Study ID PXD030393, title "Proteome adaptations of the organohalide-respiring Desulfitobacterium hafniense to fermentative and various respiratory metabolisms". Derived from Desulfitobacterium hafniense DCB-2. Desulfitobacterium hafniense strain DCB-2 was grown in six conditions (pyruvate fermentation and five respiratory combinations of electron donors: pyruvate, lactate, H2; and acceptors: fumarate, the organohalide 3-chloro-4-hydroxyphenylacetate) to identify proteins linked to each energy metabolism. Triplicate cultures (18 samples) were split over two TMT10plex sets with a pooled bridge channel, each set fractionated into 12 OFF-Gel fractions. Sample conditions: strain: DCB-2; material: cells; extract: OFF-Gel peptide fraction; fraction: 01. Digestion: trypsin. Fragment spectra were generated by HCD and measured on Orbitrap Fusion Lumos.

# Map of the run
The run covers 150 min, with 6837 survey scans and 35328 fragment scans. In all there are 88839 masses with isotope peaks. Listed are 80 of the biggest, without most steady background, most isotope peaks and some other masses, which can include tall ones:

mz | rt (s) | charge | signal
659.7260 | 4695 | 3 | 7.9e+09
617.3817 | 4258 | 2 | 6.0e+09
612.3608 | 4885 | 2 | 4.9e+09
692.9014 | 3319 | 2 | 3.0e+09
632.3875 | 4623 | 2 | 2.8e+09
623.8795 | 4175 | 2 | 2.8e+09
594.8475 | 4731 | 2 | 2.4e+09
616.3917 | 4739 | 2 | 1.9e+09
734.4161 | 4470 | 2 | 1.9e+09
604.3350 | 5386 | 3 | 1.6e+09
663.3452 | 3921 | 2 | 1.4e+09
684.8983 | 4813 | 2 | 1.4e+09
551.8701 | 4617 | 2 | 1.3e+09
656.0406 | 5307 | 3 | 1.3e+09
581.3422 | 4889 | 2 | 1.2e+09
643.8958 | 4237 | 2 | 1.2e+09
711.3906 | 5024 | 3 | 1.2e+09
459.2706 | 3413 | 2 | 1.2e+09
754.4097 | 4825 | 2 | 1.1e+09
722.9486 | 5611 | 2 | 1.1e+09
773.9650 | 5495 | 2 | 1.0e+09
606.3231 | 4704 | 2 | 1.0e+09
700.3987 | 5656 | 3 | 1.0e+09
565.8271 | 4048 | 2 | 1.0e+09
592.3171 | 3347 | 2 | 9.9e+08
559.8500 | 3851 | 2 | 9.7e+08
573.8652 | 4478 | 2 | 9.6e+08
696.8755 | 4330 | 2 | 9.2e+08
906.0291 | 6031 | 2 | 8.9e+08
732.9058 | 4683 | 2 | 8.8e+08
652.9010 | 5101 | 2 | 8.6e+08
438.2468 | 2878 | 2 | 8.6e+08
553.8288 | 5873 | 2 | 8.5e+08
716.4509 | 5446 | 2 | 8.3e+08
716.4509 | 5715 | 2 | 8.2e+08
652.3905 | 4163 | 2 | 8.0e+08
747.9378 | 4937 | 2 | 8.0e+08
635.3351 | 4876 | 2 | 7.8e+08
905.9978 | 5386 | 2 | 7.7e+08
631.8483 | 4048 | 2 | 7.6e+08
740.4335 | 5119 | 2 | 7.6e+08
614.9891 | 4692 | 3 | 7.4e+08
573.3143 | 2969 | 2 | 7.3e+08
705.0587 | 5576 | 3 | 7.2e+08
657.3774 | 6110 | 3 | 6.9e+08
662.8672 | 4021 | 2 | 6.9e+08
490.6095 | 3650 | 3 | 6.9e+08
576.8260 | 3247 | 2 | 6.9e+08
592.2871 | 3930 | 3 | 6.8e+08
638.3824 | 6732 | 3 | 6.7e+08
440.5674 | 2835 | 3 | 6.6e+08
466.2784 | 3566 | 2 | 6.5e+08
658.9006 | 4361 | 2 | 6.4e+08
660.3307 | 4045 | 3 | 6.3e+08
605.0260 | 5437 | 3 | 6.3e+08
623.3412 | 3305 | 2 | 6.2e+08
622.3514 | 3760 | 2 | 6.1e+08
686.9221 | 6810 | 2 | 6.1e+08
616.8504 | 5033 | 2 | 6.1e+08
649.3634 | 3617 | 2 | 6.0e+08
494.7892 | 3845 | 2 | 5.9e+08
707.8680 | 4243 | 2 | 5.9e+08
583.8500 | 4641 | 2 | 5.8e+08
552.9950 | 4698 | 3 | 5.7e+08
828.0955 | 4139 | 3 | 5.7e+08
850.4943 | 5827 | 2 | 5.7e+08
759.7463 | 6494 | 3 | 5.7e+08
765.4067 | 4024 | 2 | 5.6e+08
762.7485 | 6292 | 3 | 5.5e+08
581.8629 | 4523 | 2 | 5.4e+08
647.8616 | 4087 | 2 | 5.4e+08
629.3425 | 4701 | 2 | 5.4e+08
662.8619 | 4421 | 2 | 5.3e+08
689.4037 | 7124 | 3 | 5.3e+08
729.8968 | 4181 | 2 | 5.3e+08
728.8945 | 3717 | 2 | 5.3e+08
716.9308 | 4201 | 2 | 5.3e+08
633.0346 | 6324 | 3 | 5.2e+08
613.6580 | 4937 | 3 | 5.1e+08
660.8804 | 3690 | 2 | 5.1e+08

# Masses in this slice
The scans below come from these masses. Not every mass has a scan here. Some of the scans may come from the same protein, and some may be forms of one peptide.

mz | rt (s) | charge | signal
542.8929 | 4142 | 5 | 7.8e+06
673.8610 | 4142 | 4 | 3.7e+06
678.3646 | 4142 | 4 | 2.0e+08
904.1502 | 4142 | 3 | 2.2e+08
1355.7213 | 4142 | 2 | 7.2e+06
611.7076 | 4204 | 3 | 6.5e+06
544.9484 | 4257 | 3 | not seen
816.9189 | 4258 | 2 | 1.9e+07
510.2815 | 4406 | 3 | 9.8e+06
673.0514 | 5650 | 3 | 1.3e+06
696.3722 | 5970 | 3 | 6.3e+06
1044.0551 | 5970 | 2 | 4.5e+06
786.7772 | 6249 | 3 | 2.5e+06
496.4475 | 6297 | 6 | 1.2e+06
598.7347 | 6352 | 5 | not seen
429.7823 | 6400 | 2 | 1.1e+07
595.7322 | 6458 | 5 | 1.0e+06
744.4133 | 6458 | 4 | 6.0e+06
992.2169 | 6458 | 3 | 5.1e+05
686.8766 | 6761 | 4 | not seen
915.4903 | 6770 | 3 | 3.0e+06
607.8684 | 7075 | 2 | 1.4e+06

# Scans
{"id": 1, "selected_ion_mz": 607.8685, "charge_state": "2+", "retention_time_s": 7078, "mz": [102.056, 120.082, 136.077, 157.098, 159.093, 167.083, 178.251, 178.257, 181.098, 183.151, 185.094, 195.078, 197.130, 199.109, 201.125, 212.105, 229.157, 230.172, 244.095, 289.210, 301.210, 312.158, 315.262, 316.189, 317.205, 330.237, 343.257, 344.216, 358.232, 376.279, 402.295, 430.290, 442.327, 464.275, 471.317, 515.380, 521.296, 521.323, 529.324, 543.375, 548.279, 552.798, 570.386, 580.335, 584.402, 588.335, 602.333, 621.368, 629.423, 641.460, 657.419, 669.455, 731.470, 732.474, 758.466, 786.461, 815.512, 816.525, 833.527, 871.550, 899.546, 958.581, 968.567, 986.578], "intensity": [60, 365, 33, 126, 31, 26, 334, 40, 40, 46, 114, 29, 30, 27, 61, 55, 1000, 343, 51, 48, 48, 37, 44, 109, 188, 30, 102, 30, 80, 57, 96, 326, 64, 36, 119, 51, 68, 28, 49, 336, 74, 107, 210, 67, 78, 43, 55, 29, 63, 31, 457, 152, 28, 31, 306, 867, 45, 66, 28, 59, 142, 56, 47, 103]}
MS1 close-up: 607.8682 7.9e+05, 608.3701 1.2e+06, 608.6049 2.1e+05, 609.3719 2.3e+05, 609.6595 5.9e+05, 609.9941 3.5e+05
Matched peaks:
229.157 → y2 +PL
316.189 → y3 +S
317.205 → b1 +[TMT6plex]-S
430.290 → b2 +L
543.375 → b3 +L
657.419 → b4 +N
786.461 → b5 +E
899.546 → b6 +I
986.578 → b7 +S
968.567 → b7-H2O
289.210 → a1
402.295 → a2
515.380 → a3
629.423 → a4
758.466 → a5
871.550 → a6
958.581 → a7
157.098 → internal SP-CO
167.083 → internal SP-H2O
185.094 → internal SP
201.125 → internal IS
244.095 → internal NE
102.056 → imm(E)
230.172 → cleaved tag
Assignment: [TMT6plex]-SLLNEISPL
Match confidence: 0.99
Protein: Glutamine synthetase catalytic region (Dhaf_1327, B8G265)

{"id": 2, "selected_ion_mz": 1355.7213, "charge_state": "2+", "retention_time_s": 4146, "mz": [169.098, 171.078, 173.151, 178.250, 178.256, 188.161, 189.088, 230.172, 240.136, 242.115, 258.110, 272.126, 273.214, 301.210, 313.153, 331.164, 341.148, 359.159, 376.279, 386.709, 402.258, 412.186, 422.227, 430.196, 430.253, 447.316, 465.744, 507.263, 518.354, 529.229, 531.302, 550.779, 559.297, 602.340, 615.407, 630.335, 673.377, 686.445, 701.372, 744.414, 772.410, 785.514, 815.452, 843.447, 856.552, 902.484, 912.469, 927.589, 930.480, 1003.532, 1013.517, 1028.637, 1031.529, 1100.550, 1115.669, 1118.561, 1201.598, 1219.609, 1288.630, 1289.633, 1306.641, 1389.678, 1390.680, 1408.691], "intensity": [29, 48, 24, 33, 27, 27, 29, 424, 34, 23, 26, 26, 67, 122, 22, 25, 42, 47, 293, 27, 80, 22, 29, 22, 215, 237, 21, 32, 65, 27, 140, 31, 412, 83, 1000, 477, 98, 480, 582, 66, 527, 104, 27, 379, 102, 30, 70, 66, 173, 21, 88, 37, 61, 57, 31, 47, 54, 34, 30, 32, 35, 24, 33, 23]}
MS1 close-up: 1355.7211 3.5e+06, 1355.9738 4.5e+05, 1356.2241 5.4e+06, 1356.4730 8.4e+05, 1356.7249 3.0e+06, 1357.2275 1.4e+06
Matched peaks:
376.279 → y1 +K[TMT6plex]
447.316 → y2 +A
518.354 → y3 +A
615.407 → y4 +P
686.445 → y5 +A
785.514 → y6 +V
856.552 → y7 +A
927.589 → y8 +A
1028.637 → y9 +T
1115.669 → y10 +S
301.210 → b1 +[TMT6plex]-A
430.253 → b2 +E
559.297 → b3 +E
630.335 → b4 +A
701.372 → b5 +A
772.410 → b6 +A
843.447 → b7 +A
930.480 → b8 +S
1031.529 → b9 +T
1118.561 → b10 +S
1219.609 → b11 +T
1306.641 → b12 +S
912.469 → b8-H2O
1013.517 → b9-H2O
1100.550 → b10-H2O
1201.598 → b11-H2O
1288.630 → b12-H2O
1389.678 → b13-H2O
273.214 → a1
402.258 → a2
531.302 → a3
602.340 → a4
673.377 → a5
744.414 → a6
815.452 → a7
902.484 → a8
1003.532 → a9
169.098 → internal AP
171.078 → internal ST-H2O
189.088 → internal ST
240.136 → internal APA
272.126 → internal EAA
331.164 → internal AAST
230.172 → cleaved tag
1289.633 → b12-H2O M+1
1390.680 → b13-H2O M+1
Assignment: [TMT6plex]-AEEAAAASTSTSTSTSTAAVAPAAK[TMT6plex]
Match confidence: 0.99
Protein: Peptidoglycan-binding LysM (Dhaf_2242, B8FSR2)

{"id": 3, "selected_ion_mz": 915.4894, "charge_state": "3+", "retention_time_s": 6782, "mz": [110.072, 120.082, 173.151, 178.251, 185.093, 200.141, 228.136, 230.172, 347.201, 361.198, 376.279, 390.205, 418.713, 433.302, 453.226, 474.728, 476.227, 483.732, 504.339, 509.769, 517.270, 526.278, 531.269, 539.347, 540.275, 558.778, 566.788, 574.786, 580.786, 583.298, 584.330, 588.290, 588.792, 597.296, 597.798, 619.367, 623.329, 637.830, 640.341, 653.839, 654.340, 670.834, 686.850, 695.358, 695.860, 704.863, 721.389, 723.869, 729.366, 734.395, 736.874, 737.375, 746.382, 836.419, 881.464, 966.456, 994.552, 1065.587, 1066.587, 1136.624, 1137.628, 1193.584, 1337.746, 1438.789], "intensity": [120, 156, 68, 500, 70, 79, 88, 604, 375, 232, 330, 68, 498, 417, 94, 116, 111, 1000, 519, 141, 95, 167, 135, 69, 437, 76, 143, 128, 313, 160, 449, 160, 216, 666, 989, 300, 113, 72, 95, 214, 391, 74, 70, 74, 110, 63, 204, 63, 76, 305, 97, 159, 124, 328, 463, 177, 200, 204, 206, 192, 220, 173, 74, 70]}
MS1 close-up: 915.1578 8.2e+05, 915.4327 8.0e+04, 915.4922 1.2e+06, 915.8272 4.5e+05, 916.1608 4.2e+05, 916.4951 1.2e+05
Matched peaks:
376.279 → y1 +K[TMT6plex]
433.302 → y2 +G
504.339 → y3 +A
619.367 → y4 +D
734.395 → y5 +D
881.464 → y6 +F
994.552 → y7 +L
1065.587 → y8 +A
1136.624 → y9 +A
584.330 → b3-NH3
721.389 → b4-NH3
361.198 → b4-NH3^2
836.419 → b5-NH3
418.713 → b5-NH3^2
200.141 → internal NL-CO
228.136 → internal NL
110.072 → imm(H)
120.082 → imm(F)
230.172 → cleaved tag
1066.587 → y8 M+1
1137.628 → y9 M+1
Assignment: QK[TMT6plex]DHDNLNITTVAALFDDAGK[TMT6plex]
Match confidence: 0.90
Protein: Peptidoglycan-binding LysM (Dhaf_2242, B8FSR2)

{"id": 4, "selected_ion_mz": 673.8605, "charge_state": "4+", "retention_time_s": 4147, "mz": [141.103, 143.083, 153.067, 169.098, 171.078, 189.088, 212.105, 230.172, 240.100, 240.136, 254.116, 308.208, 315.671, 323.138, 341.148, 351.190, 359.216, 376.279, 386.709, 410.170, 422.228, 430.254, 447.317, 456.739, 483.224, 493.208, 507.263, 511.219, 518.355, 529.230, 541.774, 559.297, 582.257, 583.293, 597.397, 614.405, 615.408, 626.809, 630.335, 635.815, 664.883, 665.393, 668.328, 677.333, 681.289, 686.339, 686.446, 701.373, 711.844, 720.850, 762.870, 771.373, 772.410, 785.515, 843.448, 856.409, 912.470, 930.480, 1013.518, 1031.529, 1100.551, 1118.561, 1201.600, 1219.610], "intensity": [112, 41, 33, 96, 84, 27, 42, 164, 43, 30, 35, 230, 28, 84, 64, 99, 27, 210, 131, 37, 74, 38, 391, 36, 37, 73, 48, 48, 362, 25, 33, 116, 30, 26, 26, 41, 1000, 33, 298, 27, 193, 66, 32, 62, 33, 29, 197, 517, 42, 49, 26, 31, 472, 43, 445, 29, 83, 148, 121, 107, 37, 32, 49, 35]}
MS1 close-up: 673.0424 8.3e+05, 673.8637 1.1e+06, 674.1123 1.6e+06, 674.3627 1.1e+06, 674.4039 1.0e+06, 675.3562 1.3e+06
Matched peaks: no assignments
Assignment: unknown

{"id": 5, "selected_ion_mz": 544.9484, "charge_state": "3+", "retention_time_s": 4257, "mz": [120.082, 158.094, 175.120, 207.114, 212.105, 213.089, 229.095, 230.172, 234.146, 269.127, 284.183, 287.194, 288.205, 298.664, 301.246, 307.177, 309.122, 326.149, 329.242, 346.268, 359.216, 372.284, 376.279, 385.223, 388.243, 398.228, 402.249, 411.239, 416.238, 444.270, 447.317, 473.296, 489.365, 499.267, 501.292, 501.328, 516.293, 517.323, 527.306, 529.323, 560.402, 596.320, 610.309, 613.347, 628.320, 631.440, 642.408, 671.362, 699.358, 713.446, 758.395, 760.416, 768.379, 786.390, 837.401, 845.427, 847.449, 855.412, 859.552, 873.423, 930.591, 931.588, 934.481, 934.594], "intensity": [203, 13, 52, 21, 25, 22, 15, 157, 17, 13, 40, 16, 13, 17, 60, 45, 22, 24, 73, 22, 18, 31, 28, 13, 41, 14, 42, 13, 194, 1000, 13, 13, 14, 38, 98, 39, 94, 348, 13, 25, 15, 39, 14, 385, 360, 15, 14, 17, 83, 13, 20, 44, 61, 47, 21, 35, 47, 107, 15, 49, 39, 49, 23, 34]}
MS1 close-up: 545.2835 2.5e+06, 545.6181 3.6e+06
Matched peaks:
175.120 → y1 +R
288.205 → y2 +I
402.249 → y4 +GG
516.293 → y5 +N
613.347 → y6 +P
307.177 → y6^2
760.416 → y7 +F
847.449 → y8 +S
934.481 → y9 +S
287.194 → b1 +[TMT6plex]-G
416.238 → b2 +E
628.320 → b4 +PD
699.358 → b5 +A
786.390 → b6 +S
873.423 → b7 +S
158.094 → y1-NH3
385.223 → y4-NH3
499.267 → y5-NH3
596.320 → y6-NH3
298.664 → y6-NH3^2
398.228 → b2-H2O
610.309 → b4-H2O
768.379 → b6-H2O
855.412 → b7-H2O
388.243 → a2
671.362 → a5
758.395 → a6
845.427 → a7
212.105 → internal PN
213.089 → internal PD
229.095 → internal NGG
269.127 → internal PNG
326.149 → internal PNGG
120.082 → imm(F)
230.172 → cleaved tag
Assignment: [TMT6plex]-GEPDASSFPNGGIR
Match confidence: 0.99
Protein: Glutamine synthetase catalytic region (Dhaf_1327, B8G265)

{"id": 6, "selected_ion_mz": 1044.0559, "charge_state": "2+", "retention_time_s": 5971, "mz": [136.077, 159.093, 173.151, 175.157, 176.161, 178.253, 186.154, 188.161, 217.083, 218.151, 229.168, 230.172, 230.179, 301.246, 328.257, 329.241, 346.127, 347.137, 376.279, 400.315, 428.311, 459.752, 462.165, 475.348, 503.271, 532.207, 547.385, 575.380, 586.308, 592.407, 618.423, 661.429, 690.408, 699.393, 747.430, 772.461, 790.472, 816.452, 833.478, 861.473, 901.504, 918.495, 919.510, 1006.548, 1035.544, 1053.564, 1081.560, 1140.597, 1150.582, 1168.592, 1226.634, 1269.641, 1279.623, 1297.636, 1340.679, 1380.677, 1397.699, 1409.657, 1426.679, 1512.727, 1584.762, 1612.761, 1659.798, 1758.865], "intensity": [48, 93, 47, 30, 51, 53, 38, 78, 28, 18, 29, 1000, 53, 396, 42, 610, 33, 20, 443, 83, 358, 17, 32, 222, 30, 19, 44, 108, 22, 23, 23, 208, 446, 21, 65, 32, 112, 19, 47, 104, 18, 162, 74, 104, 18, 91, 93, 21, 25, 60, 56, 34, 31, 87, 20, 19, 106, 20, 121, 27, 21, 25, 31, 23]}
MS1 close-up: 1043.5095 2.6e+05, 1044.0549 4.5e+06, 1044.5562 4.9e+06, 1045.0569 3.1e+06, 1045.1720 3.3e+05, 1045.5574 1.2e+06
Matched peaks:
376.279 → y1 +K[TMT6plex]
475.348 → y2 +V
661.429 → y3 +W
790.472 → y4 +E
919.510 → y5 +E
1006.548 → y6 +S
1226.634 → y8 +GY
1340.679 → y9 +N
1397.699 → y10 +G
1512.727 → y11 +D
1659.798 → y12 +F
1758.865 → y13 +V
329.241 → b1 +[TMT6plex]-V
428.311 → b2 +V
575.380 → b3 +F
690.408 → b4 +D
747.430 → b5 +G
861.473 → b6 +N
918.495 → b7 +G
1081.560 → b8 +Y
1168.592 → b9 +S
1297.636 → b10 +E
1426.679 → b11 +E
1612.761 → b12 +W
772.461 → y4-H2O
901.504 → y5-H2O
1380.677 → y10-NH3
1150.582 → b9-H2O
1279.623 → b10-H2O
1409.657 → b11-NH3
301.246 → a1
400.315 → a2
547.385 → a3
833.478 → a6
1053.564 → a8
1140.597 → a9
1269.641 → a10
1584.762 → a12
1035.544 → precursor-NH3^2
217.083 → internal SE
346.127 → internal SEE
532.207 → internal SEEW
136.077 → imm(Y)
159.093 → imm(W)
230.172 → cleaved tag
Assignment: [TMT6plex]-VVFDGNGYSEEWVK[TMT6plex]
Match confidence: 0.99
Protein: Glutamine synthetase catalytic region (Dhaf_1327, B8G265)

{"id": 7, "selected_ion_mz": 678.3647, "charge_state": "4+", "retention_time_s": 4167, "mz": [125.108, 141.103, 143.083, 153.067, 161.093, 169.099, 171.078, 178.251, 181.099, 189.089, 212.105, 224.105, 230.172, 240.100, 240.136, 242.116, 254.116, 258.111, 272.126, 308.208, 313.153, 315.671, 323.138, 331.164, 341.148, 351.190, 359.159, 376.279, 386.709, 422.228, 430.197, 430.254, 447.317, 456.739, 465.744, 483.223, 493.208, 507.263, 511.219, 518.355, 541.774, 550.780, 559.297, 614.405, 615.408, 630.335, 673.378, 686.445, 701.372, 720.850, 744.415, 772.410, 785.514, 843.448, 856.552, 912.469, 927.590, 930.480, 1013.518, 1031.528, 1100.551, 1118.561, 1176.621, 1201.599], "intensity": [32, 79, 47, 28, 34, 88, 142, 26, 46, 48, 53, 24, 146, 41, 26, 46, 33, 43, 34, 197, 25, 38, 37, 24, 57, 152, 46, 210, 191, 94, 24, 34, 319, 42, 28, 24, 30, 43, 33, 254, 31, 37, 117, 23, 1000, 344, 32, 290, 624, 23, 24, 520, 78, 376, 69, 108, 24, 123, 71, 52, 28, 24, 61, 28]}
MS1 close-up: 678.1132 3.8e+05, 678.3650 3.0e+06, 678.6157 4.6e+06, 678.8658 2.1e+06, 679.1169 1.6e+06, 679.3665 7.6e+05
The same neutral mass as scan 2, at another charge and at about the same time. Shared peaks include scan 2's y1, y2, y3, y4, y5, y6, y7 and y8.
Matched peaks:
376.279 → y1 +K[TMT6plex]
447.317 → y2 +A
518.355 → y3 +A
615.408 → y4 +P
308.208 → y4^2
686.445 → y5 +A
785.514 → y6 +V
856.552 → y7 +A
927.590 → y8 +A
430.254 → b2 +[TMT6plex]-AE
559.297 → b3 +E
630.335 → b4 +A
701.372 → b5 +A
772.410 → b6 +A
843.448 → b7 +A
930.480 → b8 +S
1031.528 → b9 +T
1118.561 → b10 +S
912.469 → b8-H2O
1013.518 → b9-H2O
1100.551 → b10-H2O
1201.599 → b11-H2O
673.378 → a5
744.415 → a6
141.103 → internal AP-CO
143.083 → internal AA
161.093 → internal ST-CO
169.099 → internal AP
171.078 → internal ST-H2O
189.089 → internal ST
240.136 → internal APA
254.116 → internal EAA-H2O
272.126 → internal EAA
331.164 → internal AAST
230.172 → cleaved tag
Assignment: [TMT6plex]-AEEAAAASTSTSTSTSTAAVAPAAK[TMT6plex]
Match confidence: 0.99
Protein: Peptidoglycan-binding LysM (Dhaf_2242, B8FSR2)

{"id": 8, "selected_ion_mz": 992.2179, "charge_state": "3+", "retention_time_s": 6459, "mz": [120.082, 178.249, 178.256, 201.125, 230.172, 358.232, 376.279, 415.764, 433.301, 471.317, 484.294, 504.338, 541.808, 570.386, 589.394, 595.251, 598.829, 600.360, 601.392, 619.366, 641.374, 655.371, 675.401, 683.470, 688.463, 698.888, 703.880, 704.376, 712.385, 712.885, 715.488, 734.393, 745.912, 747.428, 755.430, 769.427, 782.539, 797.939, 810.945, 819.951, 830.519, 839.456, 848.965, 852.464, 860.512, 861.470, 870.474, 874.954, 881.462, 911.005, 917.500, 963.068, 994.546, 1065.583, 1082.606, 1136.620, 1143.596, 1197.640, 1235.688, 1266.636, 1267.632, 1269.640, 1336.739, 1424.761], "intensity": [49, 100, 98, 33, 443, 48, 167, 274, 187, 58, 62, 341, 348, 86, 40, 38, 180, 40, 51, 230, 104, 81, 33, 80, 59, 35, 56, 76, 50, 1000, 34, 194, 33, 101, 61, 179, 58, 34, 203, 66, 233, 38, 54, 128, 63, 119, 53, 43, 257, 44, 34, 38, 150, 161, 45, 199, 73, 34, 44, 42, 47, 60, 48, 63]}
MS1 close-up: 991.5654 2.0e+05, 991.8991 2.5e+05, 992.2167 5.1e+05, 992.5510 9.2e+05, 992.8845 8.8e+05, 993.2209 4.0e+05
Compared with scan 3, the neutral mass is about 230.19 Da heavier. Recurring here: that scan's y2, y3, y4, y5, y6, y7, y8 and y9.
Matched peaks:
376.279 → y1 +K[TMT6plex]
433.301 → y2 +G
504.338 → y3 +A
619.366 → y4 +D
734.393 → y5 +D
881.462 → y6 +F
994.546 → y7 +L
1065.583 → y8 +A
1136.620 → y9 +A
1235.688 → y10 +V
1336.739 → y11 +T
358.232 → b1 +[TMT6plex]-Q
715.488 → b2 +K[TMT6plex]
830.519 → b3 +D
415.764 → b3^2
484.294 → b4^2 +H
1082.606 → b5 +D
541.808 → b5^2
598.829 → b6^2 +N
655.371 → b7^2 +L
1424.761 → b8 +N[Deamidated]
712.885 → b8^2
769.427 → b9^2 +I
819.951 → b10^2 +T
870.474 → b11^2 +T
703.880 → b8-H2O^2
704.376 → b8-NH3^2
810.945 → b10-H2O^2
861.470 → b11-H2O^2
911.005 → b12-H2O^2
201.125 → internal TV
120.082 → imm(F)
230.172 → cleaved tag
Assignment: [TMT6plex]-QK[TMT6plex]DHDNLN[Deamidated]ITTVAALFDDAGK[TMT6plex]
Match confidence: 0.99
Protein: Peptidoglycan-binding LysM (Dhaf_2242, B8FSR2)

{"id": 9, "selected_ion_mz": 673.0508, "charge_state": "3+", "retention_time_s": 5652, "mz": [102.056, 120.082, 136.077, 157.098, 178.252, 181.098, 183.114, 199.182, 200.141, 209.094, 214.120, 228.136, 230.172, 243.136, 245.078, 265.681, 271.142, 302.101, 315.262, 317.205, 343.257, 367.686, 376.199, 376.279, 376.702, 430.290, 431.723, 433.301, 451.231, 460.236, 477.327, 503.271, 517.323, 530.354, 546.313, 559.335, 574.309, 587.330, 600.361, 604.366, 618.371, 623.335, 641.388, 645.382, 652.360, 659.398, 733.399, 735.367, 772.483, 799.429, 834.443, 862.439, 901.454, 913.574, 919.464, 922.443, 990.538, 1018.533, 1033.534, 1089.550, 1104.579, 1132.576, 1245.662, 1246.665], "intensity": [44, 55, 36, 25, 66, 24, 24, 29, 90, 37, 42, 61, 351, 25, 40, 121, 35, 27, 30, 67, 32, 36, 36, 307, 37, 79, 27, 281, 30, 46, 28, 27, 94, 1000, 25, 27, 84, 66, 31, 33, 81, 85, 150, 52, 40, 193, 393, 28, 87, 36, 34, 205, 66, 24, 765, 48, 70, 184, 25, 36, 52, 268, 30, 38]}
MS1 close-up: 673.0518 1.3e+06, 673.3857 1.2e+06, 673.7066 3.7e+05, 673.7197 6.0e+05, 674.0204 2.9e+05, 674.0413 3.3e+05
Matched peaks:
376.279 → y1 +K[TMT6plex]
433.301 → y2 +G
530.354 → y3 +P
265.681 → y3^2
659.398 → y4 +E
772.483 → y5 +L
317.205 → b1 +[TMT6plex]-S
430.290 → b2 +L
517.323 → b3 +S
618.371 → b4 +T
733.399 → b5 +D
862.439 → b6 +E
919.464 → b7 +G
1018.533 → b8 +V
1132.576 → b9 +N
1245.662 → b10 +L
641.388 → y4-H2O
600.361 → b4-H2O
901.454 → b7-H2O
834.443 → a6
990.538 → a8
1104.579 → a9
157.098 → internal GV
200.141 → internal NL-CO
214.120 → internal VN
228.136 → internal NL
243.136 → internal LE
245.078 → internal DE
271.142 → internal GVN
302.101 → internal DEG
102.056 → imm(E)
230.172 → cleaved tag
1246.665 → b10 M+1
Assignment: [TMT6plex]-SLSTDEGVNLLEPGK[TMT6plex]
Match confidence: 0.99
Protein: Glutamine synthetase catalytic region (Dhaf_1327, B8G265)

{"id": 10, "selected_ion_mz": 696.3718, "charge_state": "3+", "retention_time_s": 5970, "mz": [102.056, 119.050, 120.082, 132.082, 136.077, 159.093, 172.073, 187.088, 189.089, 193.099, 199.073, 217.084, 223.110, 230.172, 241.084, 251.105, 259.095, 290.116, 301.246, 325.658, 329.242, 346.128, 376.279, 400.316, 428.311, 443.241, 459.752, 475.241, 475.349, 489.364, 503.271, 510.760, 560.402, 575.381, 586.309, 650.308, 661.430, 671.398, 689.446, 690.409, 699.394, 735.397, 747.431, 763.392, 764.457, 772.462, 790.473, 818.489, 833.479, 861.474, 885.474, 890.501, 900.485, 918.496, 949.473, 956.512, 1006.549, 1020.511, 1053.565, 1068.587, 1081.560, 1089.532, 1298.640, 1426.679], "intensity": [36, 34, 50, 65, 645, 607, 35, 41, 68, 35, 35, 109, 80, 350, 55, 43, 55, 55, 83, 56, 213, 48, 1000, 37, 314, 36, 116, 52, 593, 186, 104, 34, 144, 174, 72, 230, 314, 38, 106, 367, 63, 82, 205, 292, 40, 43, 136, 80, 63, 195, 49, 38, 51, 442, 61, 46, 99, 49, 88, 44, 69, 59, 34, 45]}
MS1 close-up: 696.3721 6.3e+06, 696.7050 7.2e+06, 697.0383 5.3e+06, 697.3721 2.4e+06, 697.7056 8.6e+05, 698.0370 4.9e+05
The same neutral mass as scan 6, at another charge and at about the same time. The peaks in common include that scan's b7, b8, b11, y1, y2, y3, y4 and y6.
Matched peaks:
376.279 → y1 +K[TMT6plex]
475.349 → y2 +V
661.430 → y3 +W
790.473 → y4 +E
1006.549 → y6 +SE
329.242 → b1 +[TMT6plex]-V
428.311 → b2 +V
575.381 → b3 +F
690.409 → b4 +D
747.431 → b5 +G
861.474 → b6 +N
918.496 → b7 +G
1081.560 → b8 +Y
1426.679 → b11 +SEE
772.462 → y4-H2O
900.485 → b7-H2O
301.246 → a1
400.316 → a2
833.479 → a6
890.501 → a7
1053.565 → a8
172.073 → internal GN
189.089 → internal SE-CO
199.073 → internal SE-H2O
217.084 → internal SE
223.110 → internal YS-CO
241.084 → internal EE-H2O
251.105 → internal YS
259.095 → internal EE
346.128 → internal SEE
102.056 → imm(E)
120.082 → imm(F)
136.077 → imm(Y)
159.093 → imm(W)
230.172 → cleaved tag
Assignment: [TMT6plex]-VVFDGNGYSEEWVK[TMT6plex]
Match confidence: 0.99
Protein: Glutamine synthetase catalytic region (Dhaf_1327, B8G265)
Likely interfering peptide: [TMT6plex]-SGEM[Oxidation]IWASYEEAIK[TMT6plex] [z=3] - y2 489.364, b3 503.271, y3 560.402, b4 650.308, y4 689.446, b5 763.392, y5 818.489, b6 949.473, b7 1020.511, y7 1068.587

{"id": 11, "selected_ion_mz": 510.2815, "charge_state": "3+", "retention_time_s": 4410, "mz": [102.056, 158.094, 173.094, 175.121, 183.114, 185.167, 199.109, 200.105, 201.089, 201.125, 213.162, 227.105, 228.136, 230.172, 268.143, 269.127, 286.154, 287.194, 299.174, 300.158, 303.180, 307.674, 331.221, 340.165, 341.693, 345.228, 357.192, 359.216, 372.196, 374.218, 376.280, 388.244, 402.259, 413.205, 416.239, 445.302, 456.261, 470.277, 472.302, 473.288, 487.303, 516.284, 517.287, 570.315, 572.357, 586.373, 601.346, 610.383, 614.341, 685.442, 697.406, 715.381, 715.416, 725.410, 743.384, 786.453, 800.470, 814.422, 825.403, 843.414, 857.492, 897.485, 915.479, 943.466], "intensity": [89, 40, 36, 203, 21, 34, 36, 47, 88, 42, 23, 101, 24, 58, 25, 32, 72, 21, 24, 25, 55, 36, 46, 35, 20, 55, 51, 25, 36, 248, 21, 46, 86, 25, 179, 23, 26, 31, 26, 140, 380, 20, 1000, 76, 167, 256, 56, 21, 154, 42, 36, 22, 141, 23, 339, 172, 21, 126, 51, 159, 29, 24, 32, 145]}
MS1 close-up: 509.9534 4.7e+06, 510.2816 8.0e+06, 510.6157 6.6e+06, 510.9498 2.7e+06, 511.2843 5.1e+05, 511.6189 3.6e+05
Matched peaks:
175.121 → y1 +R
303.180 → y2 +Q
374.218 → y3 +A
487.303 → y4 +L
586.373 → y5 +V
715.416 → y6 +E
786.453 → y7 +A
331.221 → b1 +[TMT6plex]-T
402.259 → b2 +A
517.287 → b3 +D
614.341 → b4 +P
743.384 → b5 +E
814.422 → b6 +A
943.466 → b7 +E
158.094 → y1-NH3
286.154 → y2-NH3
357.192 → y3-NH3
470.277 → y4-NH3
697.406 → y6-H2O
897.485 → y8-H2O
173.094 → internal EA-CO
185.167 → internal VL-CO
199.109 → internal PE-CO
200.105 → internal AQ
201.089 → internal EA
213.162 → internal VL
227.105 → internal PE
300.158 → internal AEV
102.056 → imm(E)
230.172 → cleaved tag
Assignment: [TMT6plex]-TADPEAEVLAQR
Match confidence: 0.99
Protein: Glutamine synthetase catalytic region (Dhaf_1327, B8G265)

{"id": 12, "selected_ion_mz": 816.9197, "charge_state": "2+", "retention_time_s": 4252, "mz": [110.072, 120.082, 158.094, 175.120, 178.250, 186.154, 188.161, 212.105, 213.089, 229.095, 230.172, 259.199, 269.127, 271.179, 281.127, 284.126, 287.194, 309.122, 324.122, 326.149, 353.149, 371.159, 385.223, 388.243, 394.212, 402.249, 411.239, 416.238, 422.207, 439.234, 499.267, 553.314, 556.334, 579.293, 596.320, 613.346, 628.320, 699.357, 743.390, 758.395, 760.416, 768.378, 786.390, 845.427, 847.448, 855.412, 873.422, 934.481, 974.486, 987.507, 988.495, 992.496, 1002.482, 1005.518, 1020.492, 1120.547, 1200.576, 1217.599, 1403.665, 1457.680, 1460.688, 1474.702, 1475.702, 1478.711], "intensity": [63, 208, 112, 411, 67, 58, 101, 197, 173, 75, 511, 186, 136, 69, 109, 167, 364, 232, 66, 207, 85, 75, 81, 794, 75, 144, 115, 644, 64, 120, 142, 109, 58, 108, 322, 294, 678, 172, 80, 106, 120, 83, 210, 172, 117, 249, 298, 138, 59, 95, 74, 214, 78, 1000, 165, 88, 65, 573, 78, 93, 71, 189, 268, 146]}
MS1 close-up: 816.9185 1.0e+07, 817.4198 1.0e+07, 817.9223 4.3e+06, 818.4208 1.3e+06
The same neutral mass as scan 5, at another charge and at about the same time. Shared peaks include scan 5's b6, b7, y1, y4, y6, y7, y8 and y9.
Matched peaks:
175.120 → y1 +R
402.249 → y4 +GGI
613.346 → y6 +PN
760.416 → y7 +F
847.448 → y8 +S
934.481 → y9 +S
1005.518 → y10 +A
1120.547 → y11 +D
1217.599 → y12 +P
287.194 → b1 +[TMT6plex]-G
416.238 → b2 +E
628.320 → b4 +PD
699.357 → b5 +A
786.390 → b6 +S
873.422 → b7 +S
1020.492 → b8 +F
158.094 → y1-NH3
271.179 → y2-NH3
385.223 → y4-NH3
499.267 → y5-NH3
596.320 → y6-NH3
743.390 → y7-NH3
987.507 → y10-H2O
988.495 → y10-NH3
1200.576 → y12-NH3
768.378 → b6-H2O
855.412 → b7-H2O
1002.482 → b8-H2O
259.199 → a1
388.243 → a2
758.395 → a6
845.427 → a7
992.496 → a8
212.105 → internal PN
213.089 → internal PD
229.095 → internal NGG
269.127 → internal PNG
284.126 → internal PDA
326.149 → internal PNGG
371.159 → internal PDAS
439.234 → internal PNGGI
120.082 → imm(F)
230.172 → cleaved tag
Assignment: [TMT6plex]-GEPDASSFPNGGIR
Match confidence: 0.99
Protein: Glutamine synthetase catalytic region (Dhaf_1327, B8G265)

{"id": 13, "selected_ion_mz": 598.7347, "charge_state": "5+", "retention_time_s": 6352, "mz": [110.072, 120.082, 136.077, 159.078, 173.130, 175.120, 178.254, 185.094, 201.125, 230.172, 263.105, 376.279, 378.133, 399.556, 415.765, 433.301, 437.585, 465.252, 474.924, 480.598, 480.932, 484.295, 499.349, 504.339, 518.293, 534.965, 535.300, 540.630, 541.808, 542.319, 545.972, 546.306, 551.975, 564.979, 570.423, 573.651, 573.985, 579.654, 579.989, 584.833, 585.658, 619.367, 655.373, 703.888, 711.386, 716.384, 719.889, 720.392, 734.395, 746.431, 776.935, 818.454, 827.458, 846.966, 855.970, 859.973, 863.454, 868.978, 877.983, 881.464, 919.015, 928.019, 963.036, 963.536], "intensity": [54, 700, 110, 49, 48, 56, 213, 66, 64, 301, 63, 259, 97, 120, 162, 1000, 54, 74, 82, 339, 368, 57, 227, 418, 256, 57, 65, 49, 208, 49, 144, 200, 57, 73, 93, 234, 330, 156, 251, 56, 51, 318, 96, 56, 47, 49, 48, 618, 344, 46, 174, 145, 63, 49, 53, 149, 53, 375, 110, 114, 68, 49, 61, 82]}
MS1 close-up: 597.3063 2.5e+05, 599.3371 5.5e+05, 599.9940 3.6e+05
Matched peaks: no assignments
Assignment: unidentified

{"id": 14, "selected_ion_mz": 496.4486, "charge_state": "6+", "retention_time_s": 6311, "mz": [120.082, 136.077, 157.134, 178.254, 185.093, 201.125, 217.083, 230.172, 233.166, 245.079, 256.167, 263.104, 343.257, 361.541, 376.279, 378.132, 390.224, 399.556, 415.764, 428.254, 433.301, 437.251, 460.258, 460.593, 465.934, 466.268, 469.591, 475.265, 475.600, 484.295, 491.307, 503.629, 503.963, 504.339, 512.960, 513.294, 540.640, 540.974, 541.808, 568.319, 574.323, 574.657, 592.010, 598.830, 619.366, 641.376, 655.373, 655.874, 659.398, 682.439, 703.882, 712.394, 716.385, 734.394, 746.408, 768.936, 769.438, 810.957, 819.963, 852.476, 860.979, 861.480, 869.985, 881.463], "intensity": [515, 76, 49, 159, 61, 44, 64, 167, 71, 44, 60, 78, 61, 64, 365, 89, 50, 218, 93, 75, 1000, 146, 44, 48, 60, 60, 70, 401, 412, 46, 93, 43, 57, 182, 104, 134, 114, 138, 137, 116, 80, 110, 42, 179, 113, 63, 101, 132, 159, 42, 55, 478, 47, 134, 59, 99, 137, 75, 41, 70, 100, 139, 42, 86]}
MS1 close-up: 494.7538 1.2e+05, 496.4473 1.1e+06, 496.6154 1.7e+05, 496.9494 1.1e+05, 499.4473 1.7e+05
Relative to scan 3, the neutral mass is about 229.20 Da heavier. Recurring here: that scan's y1, y2, y3, y4, y5 and y6.
Matched peaks:
376.279 → y1 +K[TMT6plex]
433.301 → y2 +G
504.339 → y3 +A
619.366 → y4 +D
734.394 → y5 +D
881.463 → y6 +F
415.764 → b3^2 +[TMT6plex]-QK[TMT6plex]D
484.295 → b4^2 +H
541.808 → b5^2 +D
361.541 → b5^3
598.830 → b6^2 +N
399.556 → b6^3
655.373 → b7^2 +L
437.251 → b7^3
712.394 → b8^2 +N
475.265 → b8^3
768.936 → b9^2 +I
512.960 → b9^3
869.985 → b11^2 +TT
716.385 → y5-H2O
703.882 → b8-NH3^2
860.979 → b11-H2O^2
861.480 → b11-NH3^2
201.125 → internal TV
256.167 → internal AAL
263.104 → internal FD
378.132 → internal FDD
120.082 → imm(F)
230.172 → cleaved tag
475.600 → b8^3 M+1
513.294 → b9^3 M+1
655.874 → b7^2 M+1
769.438 → b9^2 M+1
Assignment: [TMT6plex]-QK[TMT6plex]DHDNLNITTVAALFDDAGK[TMT6plex]
Match confidence: 0.99
Protein: Peptidoglycan-binding LysM (Dhaf_2242, B8FSR2)

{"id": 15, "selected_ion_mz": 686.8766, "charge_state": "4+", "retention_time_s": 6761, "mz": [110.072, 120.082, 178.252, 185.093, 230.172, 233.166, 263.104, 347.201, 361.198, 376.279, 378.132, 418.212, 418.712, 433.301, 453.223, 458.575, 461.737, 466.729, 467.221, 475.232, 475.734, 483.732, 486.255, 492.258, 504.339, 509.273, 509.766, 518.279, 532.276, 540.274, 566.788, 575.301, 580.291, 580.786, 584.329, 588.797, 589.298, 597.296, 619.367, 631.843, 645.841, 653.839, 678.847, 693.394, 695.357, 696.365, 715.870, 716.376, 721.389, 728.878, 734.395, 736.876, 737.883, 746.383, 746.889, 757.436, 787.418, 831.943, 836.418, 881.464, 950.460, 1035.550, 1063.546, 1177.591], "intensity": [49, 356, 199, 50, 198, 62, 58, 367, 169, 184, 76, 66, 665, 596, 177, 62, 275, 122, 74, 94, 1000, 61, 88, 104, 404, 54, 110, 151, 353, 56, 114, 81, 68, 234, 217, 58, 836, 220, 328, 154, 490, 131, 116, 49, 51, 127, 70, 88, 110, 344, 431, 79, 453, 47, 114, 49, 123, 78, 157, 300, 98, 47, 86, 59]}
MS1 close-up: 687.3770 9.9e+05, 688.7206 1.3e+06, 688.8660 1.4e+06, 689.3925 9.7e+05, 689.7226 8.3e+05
Same neutral mass as scan 3, at another charge and at about the same time. The peaks in common include that scan's y1, y2, y3, y4, y5 and y6.
Matched peaks:
376.279 → y1 +K[TMT6plex]
433.301 → y2 +G
504.339 → y3 +A
619.367 → y4 +D
734.395 → y5 +D
881.464 → y6 +F
584.329 → b3-NH3
721.389 → b4-NH3
361.198 → b4-NH3^2
836.418 → b5-NH3
418.712 → b5-NH3^2
950.460 → b6-NH3
475.734 → b6-NH3^2
532.276 → b7-NH3^2
1177.591 → b8-NH3
589.298 → b8-NH3^2
645.841 → b9-NH3^2
696.365 → b10-NH3^2
746.889 → b11-NH3^2
831.943 → b13-NH3^2
263.104 → internal FD
378.132 → internal FDD
110.072 → imm(H)
120.082 → imm(F)
230.172 → cleaved tag
Assignment: QK[TMT6plex]DHDNLNITTVAALFDDAGK[TMT6plex]
Match confidence: 0.90
Protein: Peptidoglycan-binding LysM (Dhaf_2242, B8FSR2)

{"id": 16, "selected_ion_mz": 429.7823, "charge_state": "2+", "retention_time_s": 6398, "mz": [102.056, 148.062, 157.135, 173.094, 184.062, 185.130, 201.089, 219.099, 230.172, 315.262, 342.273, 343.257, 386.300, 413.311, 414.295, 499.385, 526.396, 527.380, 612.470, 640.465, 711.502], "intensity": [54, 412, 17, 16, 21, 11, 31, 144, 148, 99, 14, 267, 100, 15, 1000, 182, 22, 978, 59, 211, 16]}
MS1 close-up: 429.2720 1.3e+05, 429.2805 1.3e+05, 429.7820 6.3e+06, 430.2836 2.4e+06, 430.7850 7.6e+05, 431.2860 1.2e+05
Matched peaks: no assignments
Assignment: no peptide assigned

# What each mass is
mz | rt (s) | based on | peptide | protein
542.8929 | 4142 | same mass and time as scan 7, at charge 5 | [TMT6plex]-AEEAAAASTSTSTSTSTAAVAPAAK[TMT6plex] | Peptidoglycan-binding LysM (B8FSR2)
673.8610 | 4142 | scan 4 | not assigned | -
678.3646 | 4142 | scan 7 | [TMT6plex]-AEEAAAASTSTSTSTSTAAVAPAAK[TMT6plex] | Peptidoglycan-binding LysM (B8FSR2)
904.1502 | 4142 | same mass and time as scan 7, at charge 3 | [TMT6plex]-AEEAAAASTSTSTSTSTAAVAPAAK[TMT6plex] | Peptidoglycan-binding LysM (B8FSR2)
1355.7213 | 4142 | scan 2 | [TMT6plex]-AEEAAAASTSTSTSTSTAAVAPAAK[TMT6plex] | Peptidoglycan-binding LysM (B8FSR2)
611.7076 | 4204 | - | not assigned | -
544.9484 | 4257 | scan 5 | [TMT6plex]-GEPDASSFPNGGIR | Glutamine synthetase catalytic region (B8G265)
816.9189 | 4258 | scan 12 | [TMT6plex]-GEPDASSFPNGGIR | Glutamine synthetase catalytic region (B8G265)
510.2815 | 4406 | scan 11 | [TMT6plex]-TADPEAEVLAQR | Glutamine synthetase catalytic region (B8G265)
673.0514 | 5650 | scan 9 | [TMT6plex]-SLSTDEGVNLLEPGK[TMT6plex] | Glutamine synthetase catalytic region (B8G265)
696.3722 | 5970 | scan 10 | [TMT6plex]-VVFDGNGYSEEWVK[TMT6plex] | Glutamine synthetase catalytic region (B8G265)
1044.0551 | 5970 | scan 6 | [TMT6plex]-VVFDGNGYSEEWVK[TMT6plex] | Glutamine synthetase catalytic region (B8G265)
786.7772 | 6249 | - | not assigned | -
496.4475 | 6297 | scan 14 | [TMT6plex]-QK[TMT6plex]DHDNLNITTVAALFDDAGK[TMT6plex] | Peptidoglycan-binding LysM (B8FSR2)
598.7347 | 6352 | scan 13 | not assigned | -
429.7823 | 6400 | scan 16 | not assigned | -
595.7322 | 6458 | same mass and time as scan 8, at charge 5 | [TMT6plex]-QK[TMT6plex]DHDNLN[Deamidated]ITTVAALFDDAGK[TMT6plex] | Peptidoglycan-binding LysM (B8FSR2)
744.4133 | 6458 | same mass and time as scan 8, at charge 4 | [TMT6plex]-QK[TMT6plex]DHDNLN[Deamidated]ITTVAALFDDAGK[TMT6plex] | Peptidoglycan-binding LysM (B8FSR2)
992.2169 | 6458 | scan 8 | [TMT6plex]-QK[TMT6plex]DHDNLN[Deamidated]ITTVAALFDDAGK[TMT6plex] | Peptidoglycan-binding LysM (B8FSR2)
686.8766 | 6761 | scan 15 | QK[TMT6plex]DHDNLNITTVAALFDDAGK[TMT6plex] | Peptidoglycan-binding LysM (B8FSR2)
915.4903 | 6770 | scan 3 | QK[TMT6plex]DHDNLNITTVAALFDDAGK[TMT6plex] | Peptidoglycan-binding LysM (B8FSR2)
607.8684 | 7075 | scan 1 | [TMT6plex]-SLLNEISPL | Glutamine synthetase catalytic region (B8G265)

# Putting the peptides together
- Scans 1, 5, 6, 9, 10, 11 and 12: 5 peptides of Glutamine synthetase catalytic region (Dhaf_1327, B8G265). These scans cover residues 99-112, 324-338, 503-516 and 606-626 of its 697 residues.
- Scans 2, 3, 7, 8, 14 and 15: 2 peptides of Peptidoglycan-binding LysM (Dhaf_2242, B8FSR2). These scans cover residues 115-139 and 158-178 of its 334 residues.